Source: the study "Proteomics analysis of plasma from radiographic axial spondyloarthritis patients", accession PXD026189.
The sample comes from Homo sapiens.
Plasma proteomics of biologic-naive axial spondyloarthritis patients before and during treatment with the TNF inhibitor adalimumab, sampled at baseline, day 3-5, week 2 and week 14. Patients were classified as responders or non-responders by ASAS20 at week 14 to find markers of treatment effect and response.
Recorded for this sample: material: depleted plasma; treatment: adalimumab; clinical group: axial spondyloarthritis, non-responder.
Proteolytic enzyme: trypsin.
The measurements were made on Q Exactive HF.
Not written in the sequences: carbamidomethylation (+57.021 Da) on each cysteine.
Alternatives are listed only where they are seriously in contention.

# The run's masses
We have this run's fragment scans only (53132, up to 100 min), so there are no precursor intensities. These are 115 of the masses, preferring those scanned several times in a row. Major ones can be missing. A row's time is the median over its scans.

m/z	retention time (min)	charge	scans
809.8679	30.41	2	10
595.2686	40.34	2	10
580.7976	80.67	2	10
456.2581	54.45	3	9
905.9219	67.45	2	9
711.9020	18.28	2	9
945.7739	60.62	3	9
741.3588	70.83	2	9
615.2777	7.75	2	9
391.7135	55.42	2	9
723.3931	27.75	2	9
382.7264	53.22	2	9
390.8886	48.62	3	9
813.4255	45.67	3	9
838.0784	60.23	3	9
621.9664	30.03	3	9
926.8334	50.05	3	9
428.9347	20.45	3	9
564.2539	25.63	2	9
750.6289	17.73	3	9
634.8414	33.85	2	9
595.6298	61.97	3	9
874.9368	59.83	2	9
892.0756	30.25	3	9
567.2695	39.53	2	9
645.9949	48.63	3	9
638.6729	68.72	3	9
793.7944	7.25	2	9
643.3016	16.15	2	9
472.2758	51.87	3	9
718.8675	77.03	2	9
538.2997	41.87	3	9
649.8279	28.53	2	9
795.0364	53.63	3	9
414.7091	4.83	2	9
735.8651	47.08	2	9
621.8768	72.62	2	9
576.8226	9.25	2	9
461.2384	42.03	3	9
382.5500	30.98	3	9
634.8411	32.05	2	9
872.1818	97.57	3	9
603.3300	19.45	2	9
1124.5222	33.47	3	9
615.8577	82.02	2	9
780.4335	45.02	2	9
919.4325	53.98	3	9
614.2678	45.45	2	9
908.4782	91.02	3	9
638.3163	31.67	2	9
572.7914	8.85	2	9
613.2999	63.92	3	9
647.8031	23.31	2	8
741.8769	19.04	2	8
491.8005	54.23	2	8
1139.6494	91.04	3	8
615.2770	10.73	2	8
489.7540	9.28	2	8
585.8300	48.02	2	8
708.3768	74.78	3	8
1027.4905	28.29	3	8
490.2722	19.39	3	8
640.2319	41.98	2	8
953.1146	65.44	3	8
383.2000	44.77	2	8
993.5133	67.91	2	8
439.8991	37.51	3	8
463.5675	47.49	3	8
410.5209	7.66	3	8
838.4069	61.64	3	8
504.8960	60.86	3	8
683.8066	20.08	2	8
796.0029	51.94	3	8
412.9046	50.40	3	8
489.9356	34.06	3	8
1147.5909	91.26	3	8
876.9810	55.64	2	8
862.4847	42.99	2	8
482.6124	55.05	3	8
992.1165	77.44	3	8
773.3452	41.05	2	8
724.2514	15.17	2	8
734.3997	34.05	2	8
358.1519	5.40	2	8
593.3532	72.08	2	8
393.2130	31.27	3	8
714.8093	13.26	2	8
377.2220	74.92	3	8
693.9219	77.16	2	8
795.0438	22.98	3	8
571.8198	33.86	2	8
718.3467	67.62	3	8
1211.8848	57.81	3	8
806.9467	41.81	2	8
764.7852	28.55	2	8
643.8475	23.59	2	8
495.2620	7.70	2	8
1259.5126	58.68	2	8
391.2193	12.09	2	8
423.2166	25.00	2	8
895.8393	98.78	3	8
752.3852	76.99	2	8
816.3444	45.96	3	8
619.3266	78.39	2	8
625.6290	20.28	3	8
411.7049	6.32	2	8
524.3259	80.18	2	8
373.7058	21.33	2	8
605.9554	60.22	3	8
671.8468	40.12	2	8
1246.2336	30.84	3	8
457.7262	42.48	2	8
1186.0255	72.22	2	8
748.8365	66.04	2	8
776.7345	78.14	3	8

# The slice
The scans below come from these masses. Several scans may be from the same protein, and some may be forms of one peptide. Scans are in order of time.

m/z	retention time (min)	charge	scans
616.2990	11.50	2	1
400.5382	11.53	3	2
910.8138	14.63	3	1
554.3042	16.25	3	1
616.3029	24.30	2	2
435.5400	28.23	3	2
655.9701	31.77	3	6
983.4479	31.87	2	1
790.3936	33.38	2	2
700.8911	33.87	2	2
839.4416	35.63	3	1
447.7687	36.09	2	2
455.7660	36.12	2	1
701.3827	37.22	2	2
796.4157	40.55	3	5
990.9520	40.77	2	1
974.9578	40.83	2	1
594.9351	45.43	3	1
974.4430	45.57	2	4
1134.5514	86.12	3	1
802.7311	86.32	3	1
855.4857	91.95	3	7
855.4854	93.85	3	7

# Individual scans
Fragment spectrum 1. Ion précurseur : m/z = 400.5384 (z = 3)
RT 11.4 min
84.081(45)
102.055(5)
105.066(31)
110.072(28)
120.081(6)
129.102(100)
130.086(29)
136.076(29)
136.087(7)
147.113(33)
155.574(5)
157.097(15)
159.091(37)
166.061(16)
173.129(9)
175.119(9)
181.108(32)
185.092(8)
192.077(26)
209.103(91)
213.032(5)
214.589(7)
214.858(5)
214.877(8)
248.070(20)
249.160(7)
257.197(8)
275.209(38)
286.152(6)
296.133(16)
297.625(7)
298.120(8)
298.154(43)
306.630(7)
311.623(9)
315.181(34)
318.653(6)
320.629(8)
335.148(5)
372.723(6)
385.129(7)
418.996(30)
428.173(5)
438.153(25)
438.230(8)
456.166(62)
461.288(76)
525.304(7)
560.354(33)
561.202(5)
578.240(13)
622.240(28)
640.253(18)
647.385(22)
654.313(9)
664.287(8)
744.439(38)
ID: AHSCPSVWKK
Confidence in the match: 99%
Source protein: Vitamin K-dependent protein S (PROS1, P07225)
Peak labels:
84.081(45) K-NH3 immonium
102.055(5) n/a
105.066(31) n/a
110.072(28) H immonium
120.081(6) n/a
129.102(100) y_1-H2O
130.086(29) y_1-NH3
136.076(29) n/a
136.087(7) n/a
147.113(33) y_1
155.574(5) n/a
157.097(15) internal-PS-CO
159.091(37) W immonium
166.061(16) n/a
173.129(9) n/a
175.119(9) n/a
181.108(32) a_2
185.092(8) internal-PS
192.077(26) n/a
209.103(91) b_2
213.032(5) n/a
214.589(7) n/a
214.858(5) n/a
214.877(8) n/a
248.070(20) internal-SC
249.160(7) n/a
257.197(8) y_2-H2O
275.209(38) y_2
286.152(6) internal-VW
296.133(16) b_3
297.625(7) n/a
298.120(8) n/a
298.154(43) n/a
306.630(7) n/a
311.623(9) b_6-H2O++
315.181(34) internal-WK
318.653(6) n/a
320.629(8) b_6++
335.148(5) n/a
372.723(6) y_6++
385.129(7) internal-HSC
418.996(30) n/a
428.173(5) a_4
438.153(25) b_4-H2O
438.230(8) n/a
456.166(62) b_4
461.288(76) y_3
525.304(7) n/a
560.354(33) y_4
561.202(5) n/a
578.240(13) n/a
622.240(28) b_6-H2O
640.253(18) b_6
647.385(22) y_5
654.313(9) n/a
664.287(8) n/a
744.439(38) y_6

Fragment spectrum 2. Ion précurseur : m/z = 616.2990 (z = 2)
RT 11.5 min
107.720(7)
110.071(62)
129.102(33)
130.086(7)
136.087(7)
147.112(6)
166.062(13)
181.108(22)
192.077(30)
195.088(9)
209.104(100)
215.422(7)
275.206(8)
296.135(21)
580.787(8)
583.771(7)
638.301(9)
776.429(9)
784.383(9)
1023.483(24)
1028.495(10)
Against scan 1, the neutral mass is about 31.99 Da heavier. Recurring here: that scan's b_2, b_3, y_1 and y_2. Moved by the same mass: that scan's y_6 to 776.429.
ID: AHSCPSVW[Dioxidation]KK
Confidence in the match: 85%
Source protein: Vitamin K-dependent protein S (PROS1, P07225)
Peak labels:
107.720(7) n/a
110.071(62) H immonium
129.102(33) y_1-H2O
130.086(7) y_1-NH3
136.087(7) n/a
147.112(6) y_1
166.062(13) n/a
181.108(22) a_2
192.077(30) n/a
195.088(9) n/a
209.104(100) b_2
215.422(7) n/a
275.206(8) y_2
296.135(21) b_3
580.787(8) y_9++
583.771(7) n/a
638.301(9) n/a
776.429(9) y_6
784.383(9) n/a
1023.483(24) y_8
1028.495(10) n/a

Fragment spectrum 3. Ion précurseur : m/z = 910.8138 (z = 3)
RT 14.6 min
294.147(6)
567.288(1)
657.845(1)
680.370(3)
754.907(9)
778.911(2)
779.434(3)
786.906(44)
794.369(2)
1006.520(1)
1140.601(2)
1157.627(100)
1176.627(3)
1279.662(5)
ID: none found

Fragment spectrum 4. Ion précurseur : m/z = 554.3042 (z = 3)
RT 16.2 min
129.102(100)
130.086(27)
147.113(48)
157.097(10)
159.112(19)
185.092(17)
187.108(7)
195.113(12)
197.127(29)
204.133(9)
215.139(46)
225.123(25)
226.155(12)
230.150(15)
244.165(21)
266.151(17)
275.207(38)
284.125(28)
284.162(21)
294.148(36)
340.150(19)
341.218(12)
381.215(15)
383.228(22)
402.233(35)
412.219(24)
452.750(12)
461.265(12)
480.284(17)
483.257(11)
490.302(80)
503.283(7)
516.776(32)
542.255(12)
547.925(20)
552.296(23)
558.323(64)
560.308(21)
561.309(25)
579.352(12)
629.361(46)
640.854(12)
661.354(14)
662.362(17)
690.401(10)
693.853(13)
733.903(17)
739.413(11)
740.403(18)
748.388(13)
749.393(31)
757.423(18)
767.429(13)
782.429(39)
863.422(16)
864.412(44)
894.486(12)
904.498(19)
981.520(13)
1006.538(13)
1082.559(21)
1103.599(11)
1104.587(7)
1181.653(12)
ID: PPSVVVTSHQAPGEKK
Confidence in the match: 99%
Source protein: Zinc-alpha-2-glycoprotein (AZGP1, P25311)
Peak labels:
129.102(100) y_1-H2O
130.086(27) y_1-NH3
147.113(48) y_1
157.097(10) internal-PS-CO
159.112(19) internal-SV-CO
185.092(17) internal-PS
187.108(7) internal-SV
195.113(12) b_2
197.127(29) n/a
204.133(9) n/a
215.139(46) n/a
225.123(25) n/a
226.155(12) n/a
230.150(15) n/a
244.165(21) n/a
266.151(17) internal-PSV-H2O
275.207(38) y_2
284.125(28) internal-PGE
284.162(21) internal-PSV
294.148(36) n/a
340.150(19) n/a
341.218(12) n/a
381.215(15) b_4
383.228(22) internal-PSVV
402.233(35) n/a
412.219(24) internal-PGEK
452.750(12) b_9++
461.265(12) y_4
480.284(17) b_5
483.257(11) n/a
490.302(80) n/a
503.283(7) n/a
516.776(32) b_10++
542.255(12) n/a
547.925(20) n/a
552.296(23) b_11++
558.323(64) y_5
560.308(21) n/a
561.309(25) n/a
579.352(12) b_6
629.361(46) y_6
640.854(12) y_12++
661.354(14) n/a
662.362(17) n/a
690.401(10) n/a
693.853(13) b_14++
733.903(17) y_14++
739.413(11) y_7-H2O
740.403(18) y_7-NH3
748.388(13) n/a
749.393(31) b_15-NH3++
757.423(18) y_7
767.429(13) b_8
782.429(39) y_15++
863.422(16) n/a
864.412(44) n/a
894.486(12) y_8
904.498(19) b_9
981.520(13) y_9
1006.538(13) n/a
1082.559(21) y_10
1103.599(11) b_11
1104.587(7) n/a
1181.653(12) n/a

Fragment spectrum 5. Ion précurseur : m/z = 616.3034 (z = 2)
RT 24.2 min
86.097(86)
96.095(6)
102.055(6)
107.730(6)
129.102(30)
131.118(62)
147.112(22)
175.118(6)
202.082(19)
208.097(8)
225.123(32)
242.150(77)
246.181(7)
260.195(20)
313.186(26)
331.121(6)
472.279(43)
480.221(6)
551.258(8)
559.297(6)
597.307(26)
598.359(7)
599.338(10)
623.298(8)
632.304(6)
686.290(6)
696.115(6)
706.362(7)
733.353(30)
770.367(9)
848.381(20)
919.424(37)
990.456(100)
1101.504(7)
ID: LQAADTCPEVK
Confidence in the match: 99%
Source protein: Ficolin-2 (FCN2, Q15485)
Peak labels:
86.097(86) L/I immonium
96.095(6) n/a
102.055(6) E immonium
107.730(6) n/a
129.102(30) y_1-H2O
131.118(62) n/a
147.112(22) y_1
175.118(6) n/a
202.082(19) n/a
208.097(8) n/a
225.123(32) b_2-NH3
242.150(77) b_2
246.181(7) y_2
260.195(20) n/a
313.186(26) b_3
331.121(6) n/a
472.279(43) y_4
480.221(6) n/a
551.258(8) n/a
559.297(6) n/a
597.307(26) n/a
598.359(7) n/a
599.338(10) n/a
623.298(8) n/a
632.304(6) y_5
686.290(6) n/a
696.115(6) n/a
706.362(7) n/a
733.353(30) y_6
770.367(9) n/a
848.381(20) y_7
919.424(37) y_8
990.456(100) y_9
1101.504(7) n/a

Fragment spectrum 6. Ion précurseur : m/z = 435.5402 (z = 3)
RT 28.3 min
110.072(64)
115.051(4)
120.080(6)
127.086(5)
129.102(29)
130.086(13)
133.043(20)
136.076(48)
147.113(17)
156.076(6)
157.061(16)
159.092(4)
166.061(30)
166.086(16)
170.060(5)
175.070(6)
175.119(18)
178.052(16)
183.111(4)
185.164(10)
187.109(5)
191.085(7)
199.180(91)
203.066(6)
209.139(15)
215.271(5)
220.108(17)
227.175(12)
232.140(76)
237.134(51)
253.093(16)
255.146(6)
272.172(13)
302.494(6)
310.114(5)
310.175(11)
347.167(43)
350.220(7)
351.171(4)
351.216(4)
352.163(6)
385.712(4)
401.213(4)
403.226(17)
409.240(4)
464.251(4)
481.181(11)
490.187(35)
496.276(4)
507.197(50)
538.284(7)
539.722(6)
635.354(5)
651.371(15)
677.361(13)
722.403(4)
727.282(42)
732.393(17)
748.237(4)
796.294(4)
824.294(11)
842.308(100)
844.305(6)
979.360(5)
ID: no confident match

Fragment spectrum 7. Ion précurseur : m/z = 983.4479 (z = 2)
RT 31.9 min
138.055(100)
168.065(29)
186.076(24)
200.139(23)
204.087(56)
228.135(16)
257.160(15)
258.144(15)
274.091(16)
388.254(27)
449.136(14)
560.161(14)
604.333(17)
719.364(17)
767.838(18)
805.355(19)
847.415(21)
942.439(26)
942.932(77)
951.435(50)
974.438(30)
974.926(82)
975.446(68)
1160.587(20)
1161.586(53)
ID: QVEGM[Oxidation]EDWKQDSQ[Deamidated]LQK
Confidence in the match: 85%
Source protein: Zinc-alpha-2-glycoprotein (AZGP1, P25311)
Peak labels:
138.055(100) n/a
168.065(29) n/a
186.076(24) n/a
200.139(23) a_2
204.087(56) n/a
228.135(16) b_2
257.160(15) y_2-H2O
258.144(15) y_2-NH3
274.091(16) n/a
388.254(27) y_3
449.136(14) internal-GM[Oxidation]ED
560.161(14) n/a
604.333(17) y_5
719.364(17) y_6
767.838(18) y_12-H2O++
805.355(19) y_13++
847.415(21) y_7
942.439(26) n/a
942.932(77) n/a
951.435(50) n/a
974.438(30) prec-H2O++
974.926(82) prec-NH3++
975.446(68) n/a
1160.587(20) n/a
1161.586(53) y_9

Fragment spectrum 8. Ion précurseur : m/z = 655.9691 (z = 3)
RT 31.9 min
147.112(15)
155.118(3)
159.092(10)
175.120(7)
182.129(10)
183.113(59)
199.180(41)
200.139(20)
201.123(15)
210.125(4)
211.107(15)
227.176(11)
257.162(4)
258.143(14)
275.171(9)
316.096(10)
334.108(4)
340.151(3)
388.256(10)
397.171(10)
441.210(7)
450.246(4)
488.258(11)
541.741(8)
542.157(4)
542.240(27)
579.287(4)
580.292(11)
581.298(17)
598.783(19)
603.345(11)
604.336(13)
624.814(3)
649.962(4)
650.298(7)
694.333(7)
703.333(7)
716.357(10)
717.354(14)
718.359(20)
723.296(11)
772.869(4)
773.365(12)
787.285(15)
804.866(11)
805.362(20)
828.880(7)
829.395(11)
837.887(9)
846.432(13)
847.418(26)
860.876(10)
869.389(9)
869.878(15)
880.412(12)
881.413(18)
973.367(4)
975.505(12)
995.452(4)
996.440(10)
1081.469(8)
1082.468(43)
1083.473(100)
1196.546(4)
The same neutral mass as scan 7, at another charge and at about the same time. A modification may sit on another residue here, which would move the fragments between the two sites. Recurring here: scan 7's y_3, y_7 and y_13++.
ID: QVEGM[Oxidation]EDWKQ[Deamidated]DSQLQK
Confidence in the match: 65%
Not ruled out: QVEGM[Oxidation]EDWKQDSQ[Deamidated]LQK (confidence 30%)
Source protein: Zinc-alpha-2-glycoprotein (AZGP1, P25311)
Peak labels, assuming the first:
147.112(15) y_1
155.118(3) n/a
159.092(10) W immonium
175.120(7) n/a
182.129(10) n/a
183.113(59) n/a
199.180(41) n/a
200.139(20) a_2
201.123(15) n/a
210.125(4) b_2-H2O
211.107(15) b_2-NH3
227.176(11) n/a
257.162(4) y_2-H2O
258.143(14) y_2-NH3
275.171(9) y_2
316.096(10) internal-EGM[Oxidation]-H2O
334.108(4) internal-EGM[Oxidation]
340.151(3) b_3-NH3
388.256(10) y_3
397.171(10) b_4-NH3
441.210(7) n/a
450.246(4) n/a
488.258(11) y_8++
541.741(8) n/a
542.157(4) n/a
542.240(27) n/a
579.287(4) n/a
580.292(11) n/a
581.298(17) y_9++
598.783(19) n/a
603.345(11) y_5
604.336(13) n/a
624.814(3) n/a
649.962(4) prec-H2O+++
650.298(7) prec-NH3+++
694.333(7) y_11-H2O++
703.333(7) y_11++
716.357(10) n/a
717.354(14) n/a
718.359(20) n/a
723.296(11) n/a
772.869(4) n/a
773.365(12) y_13-CH4SO++
787.285(15) b_7-H2O
804.866(11) n/a
805.362(20) y_13++
828.880(7) n/a
829.395(11) y_7-H2O
837.887(9) y_14-CH4SO++
846.432(13) n/a
847.418(26) y_7
860.876(10) y_14-H2O++
869.389(9) n/a
869.878(15) y_14++
880.412(12) n/a
881.413(18) n/a
973.367(4) b_8-H2O
975.505(12) y_8
995.452(4) n/a
996.440(10) n/a
1081.469(8) n/a
1082.468(43) n/a
1083.473(100) n/a
1196.546(4) n/a

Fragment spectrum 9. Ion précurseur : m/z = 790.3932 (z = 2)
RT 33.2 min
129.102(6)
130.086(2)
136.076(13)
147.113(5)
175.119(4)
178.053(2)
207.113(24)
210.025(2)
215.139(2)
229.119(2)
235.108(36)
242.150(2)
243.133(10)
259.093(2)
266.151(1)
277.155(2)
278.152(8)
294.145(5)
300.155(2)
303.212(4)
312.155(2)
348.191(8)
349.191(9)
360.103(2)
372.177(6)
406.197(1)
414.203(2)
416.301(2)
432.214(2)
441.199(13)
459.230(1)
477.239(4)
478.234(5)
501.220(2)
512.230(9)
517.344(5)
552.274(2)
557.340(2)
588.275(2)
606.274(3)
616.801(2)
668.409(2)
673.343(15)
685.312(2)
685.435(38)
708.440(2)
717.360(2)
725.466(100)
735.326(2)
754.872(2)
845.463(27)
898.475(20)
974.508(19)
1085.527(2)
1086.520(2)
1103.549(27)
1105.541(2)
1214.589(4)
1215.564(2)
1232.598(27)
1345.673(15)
ID: AYLEEECPATLRK
Confidence in the match: 99%
Source protein: Zinc-alpha-2-glycoprotein (AZGP1, P25311)
Peak labels:
129.102(6) y_1-H2O
130.086(2) y_1-NH3
136.076(13) Y immonium
147.113(5) y_1
175.119(4) n/a
178.053(2) n/a
207.113(24) a_2
210.025(2) n/a
215.139(2) internal-TL
229.119(2) n/a
235.108(36) b_2
242.150(2) n/a
243.133(10) internal-LE
259.093(2) internal-EE
266.151(1) n/a
277.155(2) internal-YL
278.152(8) n/a
294.145(5) n/a
300.155(2) n/a
303.212(4) y_2
312.155(2) n/a
348.191(8) b_3
349.191(9) n/a
360.103(2) n/a
372.177(6) internal-LEE
406.197(1) internal-YLE
414.203(2) n/a
416.301(2) y_3
432.214(2) n/a
441.199(13) n/a
459.230(1) b_4-H2O
477.239(4) b_4
478.234(5) n/a
501.220(2) internal-LEEE
512.230(9) n/a
517.344(5) y_4
552.274(2) y_9++
557.340(2) n/a
588.275(2) b_5-H2O
606.274(3) b_5
616.801(2) y_10++
668.409(2) y_6-NH3
673.343(15) y_11++
685.312(2) n/a
685.435(38) y_6
708.440(2) n/a
717.360(2) n/a
725.466(100) n/a
735.326(2) b_6
754.872(2) y_12++
845.463(27) y_7
898.475(20) n/a
974.508(19) y_8
1085.527(2) y_9-H2O
1086.520(2) y_9-NH3
1103.549(27) y_9
1105.541(2) n/a
1214.589(4) y_10-H2O
1215.564(2) y_10-NH3
1232.598(27) y_10
1345.673(15) y_11

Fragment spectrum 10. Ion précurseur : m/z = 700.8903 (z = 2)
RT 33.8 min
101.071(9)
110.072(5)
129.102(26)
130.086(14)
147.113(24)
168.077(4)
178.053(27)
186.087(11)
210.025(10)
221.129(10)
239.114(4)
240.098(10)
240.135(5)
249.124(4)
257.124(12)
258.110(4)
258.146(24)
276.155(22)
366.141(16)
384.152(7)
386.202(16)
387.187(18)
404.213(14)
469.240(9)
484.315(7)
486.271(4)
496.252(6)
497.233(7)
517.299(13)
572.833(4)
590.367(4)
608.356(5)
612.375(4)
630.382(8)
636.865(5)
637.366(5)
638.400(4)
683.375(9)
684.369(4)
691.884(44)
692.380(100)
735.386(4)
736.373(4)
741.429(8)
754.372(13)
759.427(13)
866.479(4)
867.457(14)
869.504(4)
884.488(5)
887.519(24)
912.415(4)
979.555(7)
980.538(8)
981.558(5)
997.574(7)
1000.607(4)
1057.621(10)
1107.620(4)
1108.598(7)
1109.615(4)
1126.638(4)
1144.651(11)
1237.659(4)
ID: QGASGIKEIIQEK
Confidence in the match: 99%
Source protein: Vitamin K-dependent protein S (PROS1, P07225)
Peak labels:
101.071(9) a_1
110.072(5) n/a
129.102(26) y_1-H2O
130.086(14) y_1-NH3
147.113(24) y_1
168.077(4) b_2-H2O
178.053(27) n/a
186.087(11) b_2
210.025(10) n/a
221.129(10) n/a
239.114(4) b_3-H2O
240.098(10) b_3-NH3
240.135(5) n/a
249.124(4) n/a
257.124(12) b_3
258.110(4) internal-QE
258.146(24) y_2-H2O
276.155(22) y_2
366.141(16) n/a
384.152(7) b_5-NH3
386.202(16) b_8++
387.187(18) y_3-NH3
404.213(14) y_3
469.240(9) n/a
484.315(7) internal-IKEI
486.271(4) n/a
496.252(6) b_6-H2O
497.233(7) b_6-NH3
517.299(13) y_4
572.833(4) y_10++
590.367(4) n/a
608.356(5) y_11++
612.375(4) y_5-H2O
630.382(8) y_5
636.865(5) y_12++
637.366(5) y_12++ 13C
638.400(4) n/a
683.375(9) n/a
684.369(4) n/a
691.884(44) prec-H2O++
692.380(100) prec-NH3++
735.386(4) n/a
736.373(4) n/a
741.429(8) n/a
754.372(13) b_8-NH3
759.427(13) y_6
866.479(4) b_9-H2O
867.457(14) b_9-NH3
869.504(4) y_7-H2O
884.488(5) b_9
887.519(24) y_7
912.415(4) n/a
979.555(7) b_10-H2O
980.538(8) b_10-NH3
981.558(5) n/a
997.574(7) b_10
1000.607(4) y_8
1057.621(10) y_9
1107.620(4) b_11-H2O
1108.598(7) b_11-NH3
1109.615(4) n/a
1126.638(4) y_10-H2O
1144.651(11) y_10
1237.659(4) b_12-NH3

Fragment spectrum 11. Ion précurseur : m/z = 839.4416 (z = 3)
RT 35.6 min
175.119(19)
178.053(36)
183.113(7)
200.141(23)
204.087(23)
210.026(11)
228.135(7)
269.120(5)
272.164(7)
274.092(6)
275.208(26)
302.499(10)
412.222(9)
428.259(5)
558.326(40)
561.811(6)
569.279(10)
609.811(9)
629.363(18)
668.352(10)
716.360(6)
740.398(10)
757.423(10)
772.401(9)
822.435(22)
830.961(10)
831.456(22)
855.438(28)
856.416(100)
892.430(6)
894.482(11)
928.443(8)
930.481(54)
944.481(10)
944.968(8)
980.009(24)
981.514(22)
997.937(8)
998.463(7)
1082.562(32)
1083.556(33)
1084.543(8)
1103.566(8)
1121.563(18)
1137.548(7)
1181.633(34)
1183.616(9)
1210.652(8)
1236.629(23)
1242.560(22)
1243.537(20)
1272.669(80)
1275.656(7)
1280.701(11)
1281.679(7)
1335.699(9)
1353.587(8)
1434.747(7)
Against scan 4, the neutral mass is about 855.41 Da heavier. Recurring here: that scan's y_2, y_5, y_6, y_7, y_8, y_9 and y_10. Shifted by that mass, divided by the ion's charge: that scan's b_4 to 1236.629 (b_11 here), b_5 to 1335.699 (b_12 here), b_10++ to 944.481 (b_17++ here), b_11++ to 980.009 (b_18++ here), b_14++ to 1121.563 (b_21++ here).
ID: NILDRQ[Deamidated]DPPSVVVTSHQAPGEKK
Confidence in the match: 85%
Not ruled out: N[Deamidated]ILDRQDPPSVVVTSHQAPGEKK (confidence 5%)
Source protein: Zinc-alpha-2-glycoprotein (AZGP1, P25311)
Peak labels, assuming the first:
175.119(19) n/a
178.053(36) n/a
183.113(7) n/a
200.141(23) a_2
204.087(23) n/a
210.026(11) n/a
228.135(7) b_2
269.120(5) n/a
272.164(7) n/a
274.092(6) n/a
275.208(26) y_2
302.499(10) n/a
412.222(9) internal-PGEK
428.259(5) n/a
558.326(40) y_5
561.811(6) n/a
569.279(10) b_10++
609.811(9) b_11-H2O++
629.363(18) y_6
668.352(10) b_12++
716.360(6) n/a
740.398(10) y_7-NH3
757.423(10) y_7
772.401(9) n/a
822.435(22) y_16-NH3++
830.961(10) y_16++
831.456(22) n/a
855.438(28) n/a
856.416(100) b_7
892.430(6) n/a
894.482(11) y_8
928.443(8) n/a
930.481(54) n/a
944.481(10) b_17++
944.968(8) n/a
980.009(24) b_18++
981.514(22) y_9
997.937(8) n/a
998.463(7) n/a
1082.562(32) y_10
1083.556(33) n/a
1084.543(8) n/a
1103.566(8) n/a
1121.563(18) b_21++
1137.548(7) b_10
1181.633(34) y_11
1183.616(9) n/a
1210.652(8) n/a
1236.629(23) b_11
1242.560(22) n/a
1243.537(20) n/a
1272.669(80) n/a
1275.656(7) n/a
1280.701(11) y_12
1281.679(7) n/a
1335.699(9) b_12
1353.587(8) n/a
1434.747(7) n/a

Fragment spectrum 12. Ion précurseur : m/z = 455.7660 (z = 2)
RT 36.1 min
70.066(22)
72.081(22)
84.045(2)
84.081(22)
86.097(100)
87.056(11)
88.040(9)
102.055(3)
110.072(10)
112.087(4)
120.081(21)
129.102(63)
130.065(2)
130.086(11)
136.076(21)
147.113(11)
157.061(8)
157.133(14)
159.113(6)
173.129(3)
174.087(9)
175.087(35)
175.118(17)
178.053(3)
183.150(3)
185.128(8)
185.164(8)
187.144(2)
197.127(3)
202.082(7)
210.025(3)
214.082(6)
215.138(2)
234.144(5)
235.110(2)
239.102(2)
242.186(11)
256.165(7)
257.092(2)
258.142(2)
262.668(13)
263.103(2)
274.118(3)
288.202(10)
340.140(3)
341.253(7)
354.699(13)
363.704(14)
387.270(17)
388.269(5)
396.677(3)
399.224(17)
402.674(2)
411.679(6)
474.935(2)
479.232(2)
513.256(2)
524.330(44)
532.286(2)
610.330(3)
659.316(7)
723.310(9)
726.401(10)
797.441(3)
ID: IAW[Oxidation]HVIR
Confidence in the match: 75%
Source protein: Carboxypeptidase B2 (CPB2, Q96IY4), if the peptide is right
Peak labels:
70.066(22) n/a
72.081(22) V immonium
84.045(2) n/a
84.081(22) n/a
86.097(100) L/I immonium
87.056(11) n/a
88.040(9) n/a
102.055(3) n/a
110.072(10) H immonium
112.087(4) R-NH3 immonium
120.081(21) n/a
129.102(63) n/a
130.065(2) n/a
130.086(11) n/a
136.076(21) n/a
147.113(11) n/a
157.061(8) n/a
157.133(14) a_2
159.113(6) n/a
173.129(3) n/a
174.087(9) n/a
175.087(35) n/a
175.118(17) y_1
178.053(3) n/a
183.150(3) n/a
185.128(8) b_2
185.164(8) n/a
187.144(2) n/a
197.127(3) n/a
202.082(7) n/a
210.025(3) n/a
214.082(6) n/a
215.138(2) n/a
234.144(5) n/a
235.110(2) n/a
239.102(2) n/a
242.186(11) n/a
256.165(7) n/a
257.092(2) n/a
258.142(2) n/a
262.668(13) y_4++
263.103(2) n/a
274.118(3) internal-AW[Oxidation]
288.202(10) y_2
340.140(3) internal-W[Oxidation]H
341.253(7) n/a
354.699(13) n/a
363.704(14) y_5++
387.270(17) y_3
388.269(5) n/a
396.677(3) n/a
399.224(17) y_6++
402.674(2) n/a
411.679(6) n/a
474.935(2) n/a
479.232(2) n/a
513.256(2) n/a
524.330(44) y_4
532.286(2) n/a
610.330(3) n/a
659.316(7) n/a
723.310(9) n/a
726.401(10) y_5
797.441(3) y_6

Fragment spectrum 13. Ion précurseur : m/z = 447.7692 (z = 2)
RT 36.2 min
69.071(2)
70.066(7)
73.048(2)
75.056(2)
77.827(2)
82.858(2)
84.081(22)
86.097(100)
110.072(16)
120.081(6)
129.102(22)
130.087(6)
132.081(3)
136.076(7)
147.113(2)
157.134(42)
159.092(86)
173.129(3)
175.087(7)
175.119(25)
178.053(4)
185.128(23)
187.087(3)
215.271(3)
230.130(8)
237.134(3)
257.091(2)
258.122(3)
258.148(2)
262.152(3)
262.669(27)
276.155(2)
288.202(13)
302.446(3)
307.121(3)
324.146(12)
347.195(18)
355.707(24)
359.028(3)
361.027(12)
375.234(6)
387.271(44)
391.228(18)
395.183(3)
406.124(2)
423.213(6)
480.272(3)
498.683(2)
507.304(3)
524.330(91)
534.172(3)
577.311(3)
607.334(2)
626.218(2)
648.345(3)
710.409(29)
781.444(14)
ID: IAWHVIR
Confidence in the match: 99%
Source protein: Carboxypeptidase B2 (CPB2, Q96IY4)
Peak labels:
69.071(2) n/a
70.066(7) n/a
73.048(2) n/a
75.056(2) n/a
77.827(2) n/a
82.858(2) n/a
84.081(22) n/a
86.097(100) L/I immonium
110.072(16) H immonium
120.081(6) n/a
129.102(22) n/a
130.087(6) n/a
132.081(3) n/a
136.076(7) n/a
147.113(2) n/a
157.134(42) a_2
159.092(86) W immonium
173.129(3) n/a
175.087(7) n/a
175.119(25) y_1
178.053(4) n/a
185.128(23) b_2
187.087(3) n/a
215.271(3) n/a
230.130(8) internal-AW-CO
237.134(3) internal-HV
257.091(2) n/a
258.122(3) internal-AW
258.148(2) n/a
262.152(3) n/a
262.669(27) y_4++
276.155(2) n/a
288.202(13) y_2
302.446(3) n/a
307.121(3) n/a
324.146(12) internal-WH
347.195(18) y_5-NH3++
355.707(24) y_5++
359.028(3) n/a
361.027(12) n/a
375.234(6) n/a
387.271(44) y_3
391.228(18) y_6++
395.183(3) internal-AWH
406.124(2) n/a
423.213(6) internal-WHV
480.272(3) n/a
498.683(2) n/a
507.304(3) y_4-NH3
524.330(91) y_4
534.172(3) n/a
577.311(3) n/a
607.334(2) b_5
626.218(2) n/a
648.345(3) n/a
710.409(29) y_5
781.444(14) y_6

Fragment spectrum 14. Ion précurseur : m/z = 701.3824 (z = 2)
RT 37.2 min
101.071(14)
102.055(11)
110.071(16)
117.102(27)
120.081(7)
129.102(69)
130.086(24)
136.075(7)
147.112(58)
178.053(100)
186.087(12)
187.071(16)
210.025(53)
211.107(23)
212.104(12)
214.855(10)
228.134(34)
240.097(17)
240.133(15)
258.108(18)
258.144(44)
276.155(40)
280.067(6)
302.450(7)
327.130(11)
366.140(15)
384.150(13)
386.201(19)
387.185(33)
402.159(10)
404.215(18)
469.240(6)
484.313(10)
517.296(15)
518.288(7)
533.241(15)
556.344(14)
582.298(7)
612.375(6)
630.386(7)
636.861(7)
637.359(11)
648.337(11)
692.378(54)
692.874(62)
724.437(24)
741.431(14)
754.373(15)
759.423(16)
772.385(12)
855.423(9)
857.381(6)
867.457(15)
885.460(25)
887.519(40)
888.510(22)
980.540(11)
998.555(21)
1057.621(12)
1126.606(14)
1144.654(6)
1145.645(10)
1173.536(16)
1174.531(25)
Against scan 10, the neutral mass is about 0.98 Da heavier. Recurring here: scan 10's y_3, y_4, y_5, y_6, y_7, y_9, y_10 and y_12++. Moved by the same mass: that scan's b_2 to 187.071, b_3 to 258.108, b_9 to 885.460, b_10 to 998.555.
ID: Q[Deamidated]GASGIKEIIQEK
Confidence in the match: 99%
Source protein: Vitamin K-dependent protein S (PROS1, P07225)
Peak labels:
101.071(14) Q immonium
102.055(11) a_1
110.071(16) n/a
117.102(27) n/a
120.081(7) n/a
129.102(69) y_1-H2O
130.086(24) y_1-NH3
136.075(7) n/a
147.112(58) y_1
178.053(100) n/a
186.087(12) n/a
187.071(16) b_2
210.025(53) n/a
211.107(23) n/a
212.104(12) n/a
214.855(10) n/a
228.134(34) n/a
240.097(17) b_3-H2O
240.133(15) n/a
258.108(18) b_3
258.144(44) y_2-H2O
276.155(40) y_2
280.067(6) n/a
302.450(7) n/a
327.130(11) b_4-H2O
366.140(15) n/a
384.150(13) b_5-H2O
386.201(19) y_3-H2O
387.185(33) y_3-NH3
402.159(10) b_5
404.215(18) y_3
469.240(6) n/a
484.313(10) internal-IKEI
517.296(15) y_4
518.288(7) n/a
533.241(15) n/a
556.344(14) n/a
582.298(7) n/a
612.375(6) y_5-H2O
630.386(7) y_5
636.861(7) y_12++
637.359(11) n/a
648.337(11) n/a
692.378(54) prec-H2O++
692.874(62) prec-NH3++
724.437(24) n/a
741.431(14) n/a
754.373(15) b_8-H2O
759.423(16) y_6
772.385(12) b_8
855.423(9) n/a
857.381(6) n/a
867.457(15) b_9-H2O
885.460(25) b_9
887.519(40) y_7
888.510(22) n/a
980.540(11) b_10-H2O
998.555(21) b_10
1057.621(12) y_9
1126.606(14) b_11
1144.654(6) y_10
1145.645(10) n/a
1173.536(16) n/a
1174.531(25) n/a

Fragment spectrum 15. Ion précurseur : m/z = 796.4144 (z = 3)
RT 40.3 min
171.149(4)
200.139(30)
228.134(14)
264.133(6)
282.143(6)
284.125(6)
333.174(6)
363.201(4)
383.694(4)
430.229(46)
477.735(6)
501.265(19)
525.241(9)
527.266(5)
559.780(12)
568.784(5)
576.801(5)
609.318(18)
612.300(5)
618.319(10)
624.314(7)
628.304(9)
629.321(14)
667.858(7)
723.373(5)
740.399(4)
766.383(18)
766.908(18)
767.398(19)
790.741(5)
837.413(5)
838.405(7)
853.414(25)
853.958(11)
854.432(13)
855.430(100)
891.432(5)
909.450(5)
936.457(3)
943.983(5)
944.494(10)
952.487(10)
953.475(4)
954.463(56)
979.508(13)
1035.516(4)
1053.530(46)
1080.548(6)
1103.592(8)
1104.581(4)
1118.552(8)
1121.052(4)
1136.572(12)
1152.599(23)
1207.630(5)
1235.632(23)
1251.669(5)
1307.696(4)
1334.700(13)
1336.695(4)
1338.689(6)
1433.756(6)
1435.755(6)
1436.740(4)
ID: NILDRQDPPSVVVTSHQAPGEK
Confidence in the match: 99%
Source protein: Zinc-alpha-2-glycoprotein (AZGP1, P25311)
Peak labels:
171.149(4) n/a
200.139(30) a_2
228.134(14) b_2
264.133(6) internal-PPS-H2O
282.143(6) internal-PPS
284.125(6) internal-PGE
333.174(6) y_3
363.201(4) n/a
383.694(4) y_7++
430.229(46) y_4
477.735(6) y_9++
501.265(19) y_5
525.241(9) n/a
527.266(5) y_10++
559.780(12) b_10-H2O++
568.784(5) b_10++
576.801(5) y_11++
609.318(18) b_11-H2O++
612.300(5) y_6-NH3
618.319(10) b_11++
624.314(7) n/a
628.304(9) n/a
629.321(14) y_6
667.858(7) b_12++
723.373(5) b_6-NH3
740.399(4) b_6
766.383(18) y_7
766.908(18) y_15++
767.398(19) n/a
790.741(5) prec-NH3+++
837.413(5) b_7-H2O
838.405(7) b_7-NH3
853.414(25) y_8
853.958(11) n/a
854.432(13) n/a
855.430(100) b_7
891.432(5) n/a
909.450(5) n/a
936.457(3) y_9-H2O
943.983(5) b_17++
944.494(10) n/a
952.487(10) b_8
953.475(4) n/a
954.463(56) y_9
979.508(13) b_18++
1035.516(4) y_10-H2O
1053.530(46) y_10
1080.548(6) y_20++
1103.592(8) n/a
1104.581(4) n/a
1118.552(8) b_10-H2O
1121.052(4) b_21++
1136.572(12) b_10
1152.599(23) y_11
1207.630(5) n/a
1235.632(23) b_11
1251.669(5) y_12
1307.696(4) n/a
1334.700(13) b_12
1336.695(4) n/a
1338.689(6) y_13
1433.756(6) b_13
1435.755(6) y_14
1436.740(4) n/a

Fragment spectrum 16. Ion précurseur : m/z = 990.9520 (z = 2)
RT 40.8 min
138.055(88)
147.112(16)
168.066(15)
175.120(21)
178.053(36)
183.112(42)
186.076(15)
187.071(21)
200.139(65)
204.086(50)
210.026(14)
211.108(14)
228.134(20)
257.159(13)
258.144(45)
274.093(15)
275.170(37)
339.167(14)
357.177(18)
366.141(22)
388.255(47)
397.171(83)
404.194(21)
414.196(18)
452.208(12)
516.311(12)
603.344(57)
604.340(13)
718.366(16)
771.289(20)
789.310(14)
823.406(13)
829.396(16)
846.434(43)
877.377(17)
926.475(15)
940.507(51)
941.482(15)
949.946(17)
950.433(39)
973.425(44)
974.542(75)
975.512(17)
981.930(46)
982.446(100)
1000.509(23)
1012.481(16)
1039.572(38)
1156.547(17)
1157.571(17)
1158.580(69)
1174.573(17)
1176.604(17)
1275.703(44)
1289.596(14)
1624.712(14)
Compared with scan 7, the neutral mass is about 15.01 Da heavier. Shared peaks include that scan's b_2 and y_3. Shifted by that mass: that scan's y_9 to 1176.604.
ID: QVEGM[Oxidation]EDW[Oxidation]KQDSQLQK
Confidence in the match: 70%
Source protein: Zinc-alpha-2-glycoprotein (AZGP1, P25311), if the peptide is right
Peak labels:
138.055(88) n/a
147.112(16) y_1
168.066(15) n/a
175.120(21) n/a
178.053(36) n/a
183.112(42) n/a
186.076(15) n/a
187.071(21) internal-EG
200.139(65) a_2
204.086(50) n/a
210.026(14) n/a
211.108(14) b_2-NH3
228.134(20) b_2
257.159(13) y_2-H2O
258.144(45) y_2-NH3
274.093(15) n/a
275.170(37) y_2
339.167(14) b_3-H2O
357.177(18) b_3
366.141(22) n/a
388.255(47) y_3
397.171(83) b_4-NH3
404.194(21) n/a
414.196(18) b_4
452.208(12) n/a
516.311(12) y_4
603.344(57) y_5
604.340(13) n/a
718.366(16) y_6
771.289(20) n/a
789.310(14) n/a
823.406(13) n/a
829.396(16) y_7-NH3
846.434(43) y_7
877.377(17) y_14++
926.475(15) n/a
940.507(51) n/a
941.482(15) n/a
949.946(17) n/a
950.433(39) n/a
973.425(44) n/a
974.542(75) n/a
975.512(17) n/a
981.930(46) prec-H2O++
982.446(100) prec-NH3++
1000.509(23) n/a
1012.481(16) n/a
1039.572(38) n/a
1156.547(17) n/a
1157.571(17) n/a
1158.580(69) y_9-H2O
1174.573(17) n/a
1176.604(17) y_9
1275.703(44) n/a
1289.596(14) n/a
1624.712(14) y_13

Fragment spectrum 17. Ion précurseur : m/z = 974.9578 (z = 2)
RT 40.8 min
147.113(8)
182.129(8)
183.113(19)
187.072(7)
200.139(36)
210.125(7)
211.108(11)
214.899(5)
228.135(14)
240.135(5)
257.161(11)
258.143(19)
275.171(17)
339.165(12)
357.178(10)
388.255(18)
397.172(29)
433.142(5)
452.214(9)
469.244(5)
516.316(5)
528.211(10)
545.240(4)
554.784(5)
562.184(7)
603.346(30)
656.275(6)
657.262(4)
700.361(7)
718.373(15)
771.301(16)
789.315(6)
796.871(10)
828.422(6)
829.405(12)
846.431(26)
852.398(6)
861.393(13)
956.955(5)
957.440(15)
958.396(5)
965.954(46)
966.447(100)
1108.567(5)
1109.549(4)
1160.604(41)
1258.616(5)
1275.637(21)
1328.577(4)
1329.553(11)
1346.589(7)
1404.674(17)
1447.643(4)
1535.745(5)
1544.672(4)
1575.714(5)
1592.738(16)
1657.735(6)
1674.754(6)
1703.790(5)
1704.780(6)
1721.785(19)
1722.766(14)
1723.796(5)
Compared with scan 7, the neutral mass is about 16.98 Da lighter. Shared peaks include scan 7's b_2 and y_3. Moved by the same mass, divided by the ion's charge: scan 7's y_13++ to 796.871.
ID: QVEGMEDWKQDSQLQK
Confidence in the match: 99%
Source protein: Zinc-alpha-2-glycoprotein (AZGP1, P25311)
Peak labels:
147.113(8) y_1
182.129(8) n/a
183.113(19) n/a
187.072(7) internal-EG
200.139(36) a_2
210.125(7) b_2-H2O
211.108(11) b_2-NH3
214.899(5) n/a
228.135(14) b_2
240.135(5) n/a
257.161(11) y_2-H2O
258.143(19) y_2-NH3
275.171(17) y_2
339.165(12) b_3-H2O
357.178(10) b_3
388.255(18) y_3
397.172(29) b_4-NH3
433.142(5) internal-GMED
452.214(9) n/a
469.244(5) n/a
516.316(5) y_4
528.211(10) b_5-NH3
545.240(4) b_5
554.784(5) n/a
562.184(7) n/a
603.346(30) y_5
656.275(6) b_6-H2O
657.262(4) b_6-NH3
700.361(7) y_6-H2O
718.373(15) y_6
771.301(16) b_7-H2O
789.315(6) b_7
796.871(10) y_13++
828.422(6) y_7-H2O
829.405(12) y_7-NH3
846.431(26) y_7
852.398(6) y_14-H2O++
861.393(13) y_14++
956.955(5) n/a
957.440(15) n/a
958.396(5) n/a
965.954(46) prec-H2O++
966.447(100) prec-NH3++
1108.567(5) n/a
1109.549(4) n/a
1160.604(41) y_9
1258.616(5) y_10-NH3
1275.637(21) y_10
1328.577(4) n/a
1329.553(11) b_11-NH3
1346.589(7) n/a
1404.674(17) y_11
1447.643(4) n/a
1535.745(5) n/a
1544.672(4) n/a
1575.714(5) y_13-NH3
1592.738(16) y_13
1657.735(6) b_14-NH3
1674.754(6) b_14
1703.790(5) n/a
1704.780(6) n/a
1721.785(19) y_14
1722.766(14) n/a
1723.796(5) n/a

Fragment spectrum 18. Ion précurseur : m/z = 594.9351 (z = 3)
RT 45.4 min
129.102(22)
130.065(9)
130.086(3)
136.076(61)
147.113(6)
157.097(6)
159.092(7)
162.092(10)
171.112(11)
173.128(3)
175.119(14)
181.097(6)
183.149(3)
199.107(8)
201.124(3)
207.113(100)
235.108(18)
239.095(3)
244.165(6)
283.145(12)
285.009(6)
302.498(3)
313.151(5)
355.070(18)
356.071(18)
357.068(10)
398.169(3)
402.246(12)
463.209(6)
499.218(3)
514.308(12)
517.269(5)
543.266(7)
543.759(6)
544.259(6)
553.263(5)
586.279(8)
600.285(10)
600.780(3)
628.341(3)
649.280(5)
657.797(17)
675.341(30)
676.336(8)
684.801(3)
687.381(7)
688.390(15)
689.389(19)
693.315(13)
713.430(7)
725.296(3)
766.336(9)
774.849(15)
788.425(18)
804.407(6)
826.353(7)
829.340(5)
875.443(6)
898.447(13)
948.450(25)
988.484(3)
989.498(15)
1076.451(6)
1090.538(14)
ID: SFYAN[Deamidated]NHCIGTDLNR
Confidence in the match: 70%
Not ruled out: SFYANN[Deamidated]HCIGTDLNR (confidence 25%)
Source protein: Carboxypeptidase B2 (CPB2, Q96IY4)
Peak labels, assuming the first:
129.102(22) n/a
130.065(9) n/a
130.086(3) n/a
136.076(61) Y immonium
147.113(6) n/a
157.097(6) n/a
159.092(7) n/a
162.092(10) n/a
171.112(11) internal-IG
173.128(3) n/a
175.119(14) y_1
181.097(6) n/a
183.149(3) n/a
199.107(8) n/a
201.124(3) n/a
207.113(100) a_2
235.108(18) b_2
239.095(3) n/a
244.165(6) n/a
283.145(12) n/a
285.009(6) n/a
302.498(3) n/a
313.151(5) n/a
355.070(18) n/a
356.071(18) n/a
357.068(10) n/a
398.169(3) b_3
402.246(12) y_3
463.209(6) n/a
499.218(3) n/a
514.308(12) n/a
517.269(5) y_4
543.266(7) y_9++
543.759(6) n/a
544.259(6) n/a
553.263(5) n/a
586.279(8) n/a
600.285(10) y_10++
600.780(3) n/a
628.341(3) n/a
649.280(5) y_11-NH3++
657.797(17) y_11++
675.341(30) y_6
676.336(8) n/a
684.801(3) y_12-NH3++
687.381(7) n/a
688.390(15) n/a
689.389(19) n/a
693.315(13) y_12++
713.430(7) n/a
725.296(3) n/a
766.336(9) y_13-NH3++
774.849(15) y_13++
788.425(18) y_7
804.407(6) n/a
826.353(7) n/a
829.340(5) n/a
875.443(6) n/a
898.447(13) n/a
948.450(25) y_8
988.484(3) n/a
989.498(15) n/a
1076.451(6) n/a
1090.538(14) n/a

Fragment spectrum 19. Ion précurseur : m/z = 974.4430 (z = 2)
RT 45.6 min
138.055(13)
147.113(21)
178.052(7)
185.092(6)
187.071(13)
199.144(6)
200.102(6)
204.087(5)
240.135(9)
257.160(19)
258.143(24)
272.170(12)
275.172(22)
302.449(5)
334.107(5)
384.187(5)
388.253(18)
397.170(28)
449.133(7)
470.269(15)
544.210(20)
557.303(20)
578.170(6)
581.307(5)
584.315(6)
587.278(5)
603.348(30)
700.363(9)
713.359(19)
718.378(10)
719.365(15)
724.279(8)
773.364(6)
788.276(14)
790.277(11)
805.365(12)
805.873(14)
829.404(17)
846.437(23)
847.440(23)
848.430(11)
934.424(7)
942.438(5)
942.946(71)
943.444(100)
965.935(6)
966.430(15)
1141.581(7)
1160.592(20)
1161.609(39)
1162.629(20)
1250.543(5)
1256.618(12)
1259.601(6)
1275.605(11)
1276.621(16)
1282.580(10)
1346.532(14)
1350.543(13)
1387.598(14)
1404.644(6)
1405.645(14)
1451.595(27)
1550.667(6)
Compared with scan 17, this peptide measures about 1.03 Da lighter. The peaks in common include scan 17's y_1, y_2, y_3, y_5, y_6, y_7 and y_9. Moved by the same mass: that scan's b_5 to 544.210, b_7 to 788.276.
ID: [Gln->pyro-Glu]-QVEGM[Oxidation]EDWKQDSQLQK
Confidence in the match: 99%
Source protein: Zinc-alpha-2-glycoprotein (AZGP1, P25311)
Peak labels:
138.055(13) n/a
147.113(21) y_1
178.052(7) n/a
185.092(6) n/a
187.071(13) n/a
199.144(6) n/a
200.102(6) n/a
204.087(5) n/a
240.135(9) n/a
257.160(19) y_2-H2O
258.143(24) y_2-NH3
272.170(12) n/a
275.172(22) y_2
302.449(5) n/a
334.107(5) internal-EGM[Oxidation]
384.187(5) n/a
388.253(18) y_3
397.170(28) b_4
449.133(7) internal-GM[Oxidation]ED
470.269(15) n/a
544.210(20) b_5
557.303(20) n/a
578.170(6) n/a
581.307(5) n/a
584.315(6) n/a
587.278(5) n/a
603.348(30) y_5
700.363(9) y_6-H2O
713.359(19) n/a
718.378(10) y_6
719.365(15) n/a
724.279(8) b_7-CH4SO
773.364(6) n/a
788.276(14) b_7
790.277(11) n/a
805.365(12) n/a
805.873(14) n/a
829.404(17) y_7-NH3
846.437(23) y_7
847.440(23) y_7 13C
848.430(11) n/a
934.424(7) n/a
942.438(5) prec-CH4SO++
942.946(71) n/a
943.444(100) n/a
965.935(6) prec-NH3++
966.430(15) n/a
1141.581(7) n/a
1160.592(20) y_9
1161.609(39) n/a
1162.629(20) n/a
1250.543(5) n/a
1256.618(12) n/a
1259.601(6) n/a
1275.605(11) n/a
1276.621(16) n/a
1282.580(10) n/a
1346.532(14) n/a
1350.543(13) n/a
1387.598(14) n/a
1404.644(6) n/a
1405.645(14) n/a
1451.595(27) n/a
1550.667(6) n/a

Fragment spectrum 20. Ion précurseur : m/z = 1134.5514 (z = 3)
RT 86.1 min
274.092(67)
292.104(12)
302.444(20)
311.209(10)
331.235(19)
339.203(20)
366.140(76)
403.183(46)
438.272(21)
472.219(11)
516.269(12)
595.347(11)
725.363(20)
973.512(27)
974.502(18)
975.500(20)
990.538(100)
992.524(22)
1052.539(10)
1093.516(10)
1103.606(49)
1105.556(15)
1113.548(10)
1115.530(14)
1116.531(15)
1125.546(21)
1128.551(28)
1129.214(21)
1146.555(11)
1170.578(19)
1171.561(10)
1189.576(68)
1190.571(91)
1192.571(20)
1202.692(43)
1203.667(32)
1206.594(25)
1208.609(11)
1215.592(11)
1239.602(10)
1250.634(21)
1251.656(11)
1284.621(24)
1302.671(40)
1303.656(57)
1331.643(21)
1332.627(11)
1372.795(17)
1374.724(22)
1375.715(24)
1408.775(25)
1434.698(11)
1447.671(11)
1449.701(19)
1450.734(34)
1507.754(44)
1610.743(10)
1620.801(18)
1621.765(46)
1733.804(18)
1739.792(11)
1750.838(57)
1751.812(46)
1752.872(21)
ID: AREDIFMETLKDIVEYYNDSN[Deamidated]GSHVLQGR as its M+1 isotope
Confidence in the match: 25%
Not ruled out: AREDIFMETLKDIVEYYN[Deamidated]DSNGSHVLQGR as its M+1 isotope (confidence 15%); AREDIFMETLKDIVEYYNDSNGSHVLQ[Deamidated]GR as its M+1 isotope (confidence 5%)
Source protein: Zinc-alpha-2-glycoprotein (AZGP1, P25311), if the peptide is right
Peak labels, assuming the first:
274.092(67) n/a
292.104(12) n/a
302.444(20) n/a
311.209(10) n/a
331.235(19) n/a
339.203(20) n/a
366.140(76) n/a
403.183(46) n/a
438.272(21) n/a
472.219(11) b_4
516.269(12) n/a
595.347(11) n/a
725.363(20) b_12++
973.512(27) n/a
974.502(18) n/a
975.500(20) n/a
990.538(100) n/a
992.524(22) n/a
1052.539(10) n/a
1093.516(10) b_9
1103.606(49) n/a
1105.556(15) n/a
1113.548(10) n/a
1115.530(14) n/a
1116.531(15) n/a
1125.546(21) n/a
1128.551(28) prec-NH3+++
1129.214(21) n/a
1146.555(11) n/a
1170.578(19) y_11
1171.561(10) n/a
1189.576(68) b_10-NH3
1190.571(91) b_10-NH3 13C
1192.571(20) n/a
1202.692(43) n/a
1203.667(32) n/a
1206.594(25) b_10
1208.609(11) n/a
1215.592(11) n/a
1239.602(10) n/a
1250.634(21) n/a
1251.656(11) n/a
1284.621(24) y_12
1302.671(40) n/a
1303.656(57) n/a
1331.643(21) n/a
1332.627(11) n/a
1372.795(17) n/a
1374.724(22) n/a
1375.715(24) n/a
1408.775(25) n/a
1434.698(11) n/a
1447.671(11) y_13
1449.701(19) b_12
1450.734(34) n/a
1507.754(44) n/a
1610.743(10) y_14
1620.801(18) n/a
1621.765(46) n/a
1733.804(18) n/a
1739.792(11) y_15
1750.838(57) n/a
1751.812(46) n/a
1752.872(21) n/a

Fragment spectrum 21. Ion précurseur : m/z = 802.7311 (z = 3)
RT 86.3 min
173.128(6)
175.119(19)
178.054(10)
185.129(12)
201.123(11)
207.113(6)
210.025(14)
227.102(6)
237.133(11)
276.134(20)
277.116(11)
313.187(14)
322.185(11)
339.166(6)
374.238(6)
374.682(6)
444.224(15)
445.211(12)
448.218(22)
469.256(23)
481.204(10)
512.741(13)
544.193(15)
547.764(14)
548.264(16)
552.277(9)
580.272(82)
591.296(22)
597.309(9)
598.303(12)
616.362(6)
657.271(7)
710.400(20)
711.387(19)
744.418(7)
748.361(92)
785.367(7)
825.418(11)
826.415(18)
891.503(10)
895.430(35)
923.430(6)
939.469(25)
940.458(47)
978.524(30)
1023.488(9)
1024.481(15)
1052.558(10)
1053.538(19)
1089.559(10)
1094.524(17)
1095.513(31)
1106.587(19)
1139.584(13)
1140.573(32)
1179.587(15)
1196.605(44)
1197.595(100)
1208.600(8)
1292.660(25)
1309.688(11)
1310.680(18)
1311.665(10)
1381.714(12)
ID: none found

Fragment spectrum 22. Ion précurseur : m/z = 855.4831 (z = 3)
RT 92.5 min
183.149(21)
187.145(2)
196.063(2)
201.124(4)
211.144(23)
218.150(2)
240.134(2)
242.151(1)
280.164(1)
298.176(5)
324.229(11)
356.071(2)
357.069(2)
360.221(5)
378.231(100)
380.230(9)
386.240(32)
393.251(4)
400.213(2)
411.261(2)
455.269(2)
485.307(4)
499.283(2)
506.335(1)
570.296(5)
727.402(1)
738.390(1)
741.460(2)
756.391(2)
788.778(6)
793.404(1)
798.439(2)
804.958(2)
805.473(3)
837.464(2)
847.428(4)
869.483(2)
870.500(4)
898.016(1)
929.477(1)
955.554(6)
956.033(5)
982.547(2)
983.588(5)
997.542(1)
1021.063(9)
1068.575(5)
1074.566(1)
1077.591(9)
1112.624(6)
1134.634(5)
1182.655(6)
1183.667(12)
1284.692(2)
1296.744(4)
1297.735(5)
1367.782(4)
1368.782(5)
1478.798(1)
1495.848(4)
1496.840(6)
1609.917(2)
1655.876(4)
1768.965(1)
ID: no confident match

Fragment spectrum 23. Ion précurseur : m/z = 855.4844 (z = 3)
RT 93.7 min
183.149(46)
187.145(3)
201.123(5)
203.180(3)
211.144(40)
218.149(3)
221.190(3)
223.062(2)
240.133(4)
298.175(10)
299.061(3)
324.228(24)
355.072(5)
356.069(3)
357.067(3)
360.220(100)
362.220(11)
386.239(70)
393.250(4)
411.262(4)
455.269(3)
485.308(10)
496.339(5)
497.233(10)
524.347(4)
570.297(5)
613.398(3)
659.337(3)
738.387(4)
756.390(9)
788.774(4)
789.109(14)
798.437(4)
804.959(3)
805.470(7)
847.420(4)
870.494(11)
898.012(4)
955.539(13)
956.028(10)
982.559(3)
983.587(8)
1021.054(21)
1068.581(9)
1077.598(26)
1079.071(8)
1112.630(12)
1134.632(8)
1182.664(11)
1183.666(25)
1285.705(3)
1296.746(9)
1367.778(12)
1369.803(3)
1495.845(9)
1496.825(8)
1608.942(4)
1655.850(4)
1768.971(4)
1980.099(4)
ID: none found

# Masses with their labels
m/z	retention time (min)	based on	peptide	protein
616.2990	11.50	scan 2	AHSCPSVW[Dioxidation]KK	PROS1
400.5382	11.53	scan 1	AHSCPSVWKK	PROS1
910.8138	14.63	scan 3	unknown	-
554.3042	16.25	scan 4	PPSVVVTSHQAPGEKK	AZGP1
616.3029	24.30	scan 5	LQAADTCPEVK	FCN2
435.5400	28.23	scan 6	unknown	-
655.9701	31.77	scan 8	QVEGM[Oxidation]EDWKQ[Deamidated]DSQLQK (site uncertain)	AZGP1
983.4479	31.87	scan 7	QVEGM[Oxidation]EDWKQDSQ[Deamidated]LQK	AZGP1
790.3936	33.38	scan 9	AYLEEECPATLRK	AZGP1
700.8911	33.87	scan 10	QGASGIKEIIQEK	PROS1
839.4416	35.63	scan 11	NILDRQ[Deamidated]DPPSVVVTSHQAPGEKK (site uncertain)	AZGP1
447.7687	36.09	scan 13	IAWHVIR	CPB2
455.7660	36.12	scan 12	IAW[Oxidation]HVIR (uncertain)	CPB2, if the peptide is right
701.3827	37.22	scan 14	Q[Deamidated]GASGIKEIIQEK	PROS1
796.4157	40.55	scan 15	NILDRQDPPSVVVTSHQAPGEK	AZGP1
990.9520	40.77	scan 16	QVEGM[Oxidation]EDW[Oxidation]KQDSQLQK (uncertain)	AZGP1, if the peptide is right
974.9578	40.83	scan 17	QVEGMEDWKQDSQLQK	AZGP1
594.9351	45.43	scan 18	SFYAN[Deamidated]NHCIGTDLNR (site uncertain)	CPB2
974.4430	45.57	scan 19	[Gln->pyro-Glu]-QVEGM[Oxidation]EDWKQDSQLQK	AZGP1
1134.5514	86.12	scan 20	AREDIFMETLKDIVEYYNDSN[Deamidated]GSHVLQGR as its M+1 isotope (only a guess)	AZGP1, if the peptide is right
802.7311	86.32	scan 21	unknown	-
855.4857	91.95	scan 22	unknown	-
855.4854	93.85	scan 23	unknown	-

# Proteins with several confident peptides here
- Scans 1, 2, 10 and 14: 2 peptides of Vitamin K-dependent protein S (PROS1, P07225). These scans cover residues 458-470 and 663-672 of its 676 residues.
- Scans 4, 7, 8, 9, 11, 15, 17 and 19: 5 peptides of Zinc-alpha-2-glycoprotein (AZGP1, P25311). These scans cover residues 76-91, 180-192 and 199-221 of its 298 residues. Scans 16 and 20 may belong here too.
- Scans 13 and 18: 2 peptides of Carboxypeptidase B2 (CPB2, Q96IY4). These scans cover residues 243-257 and 415-421 of its 423 residues. Scan 12 may belong here too.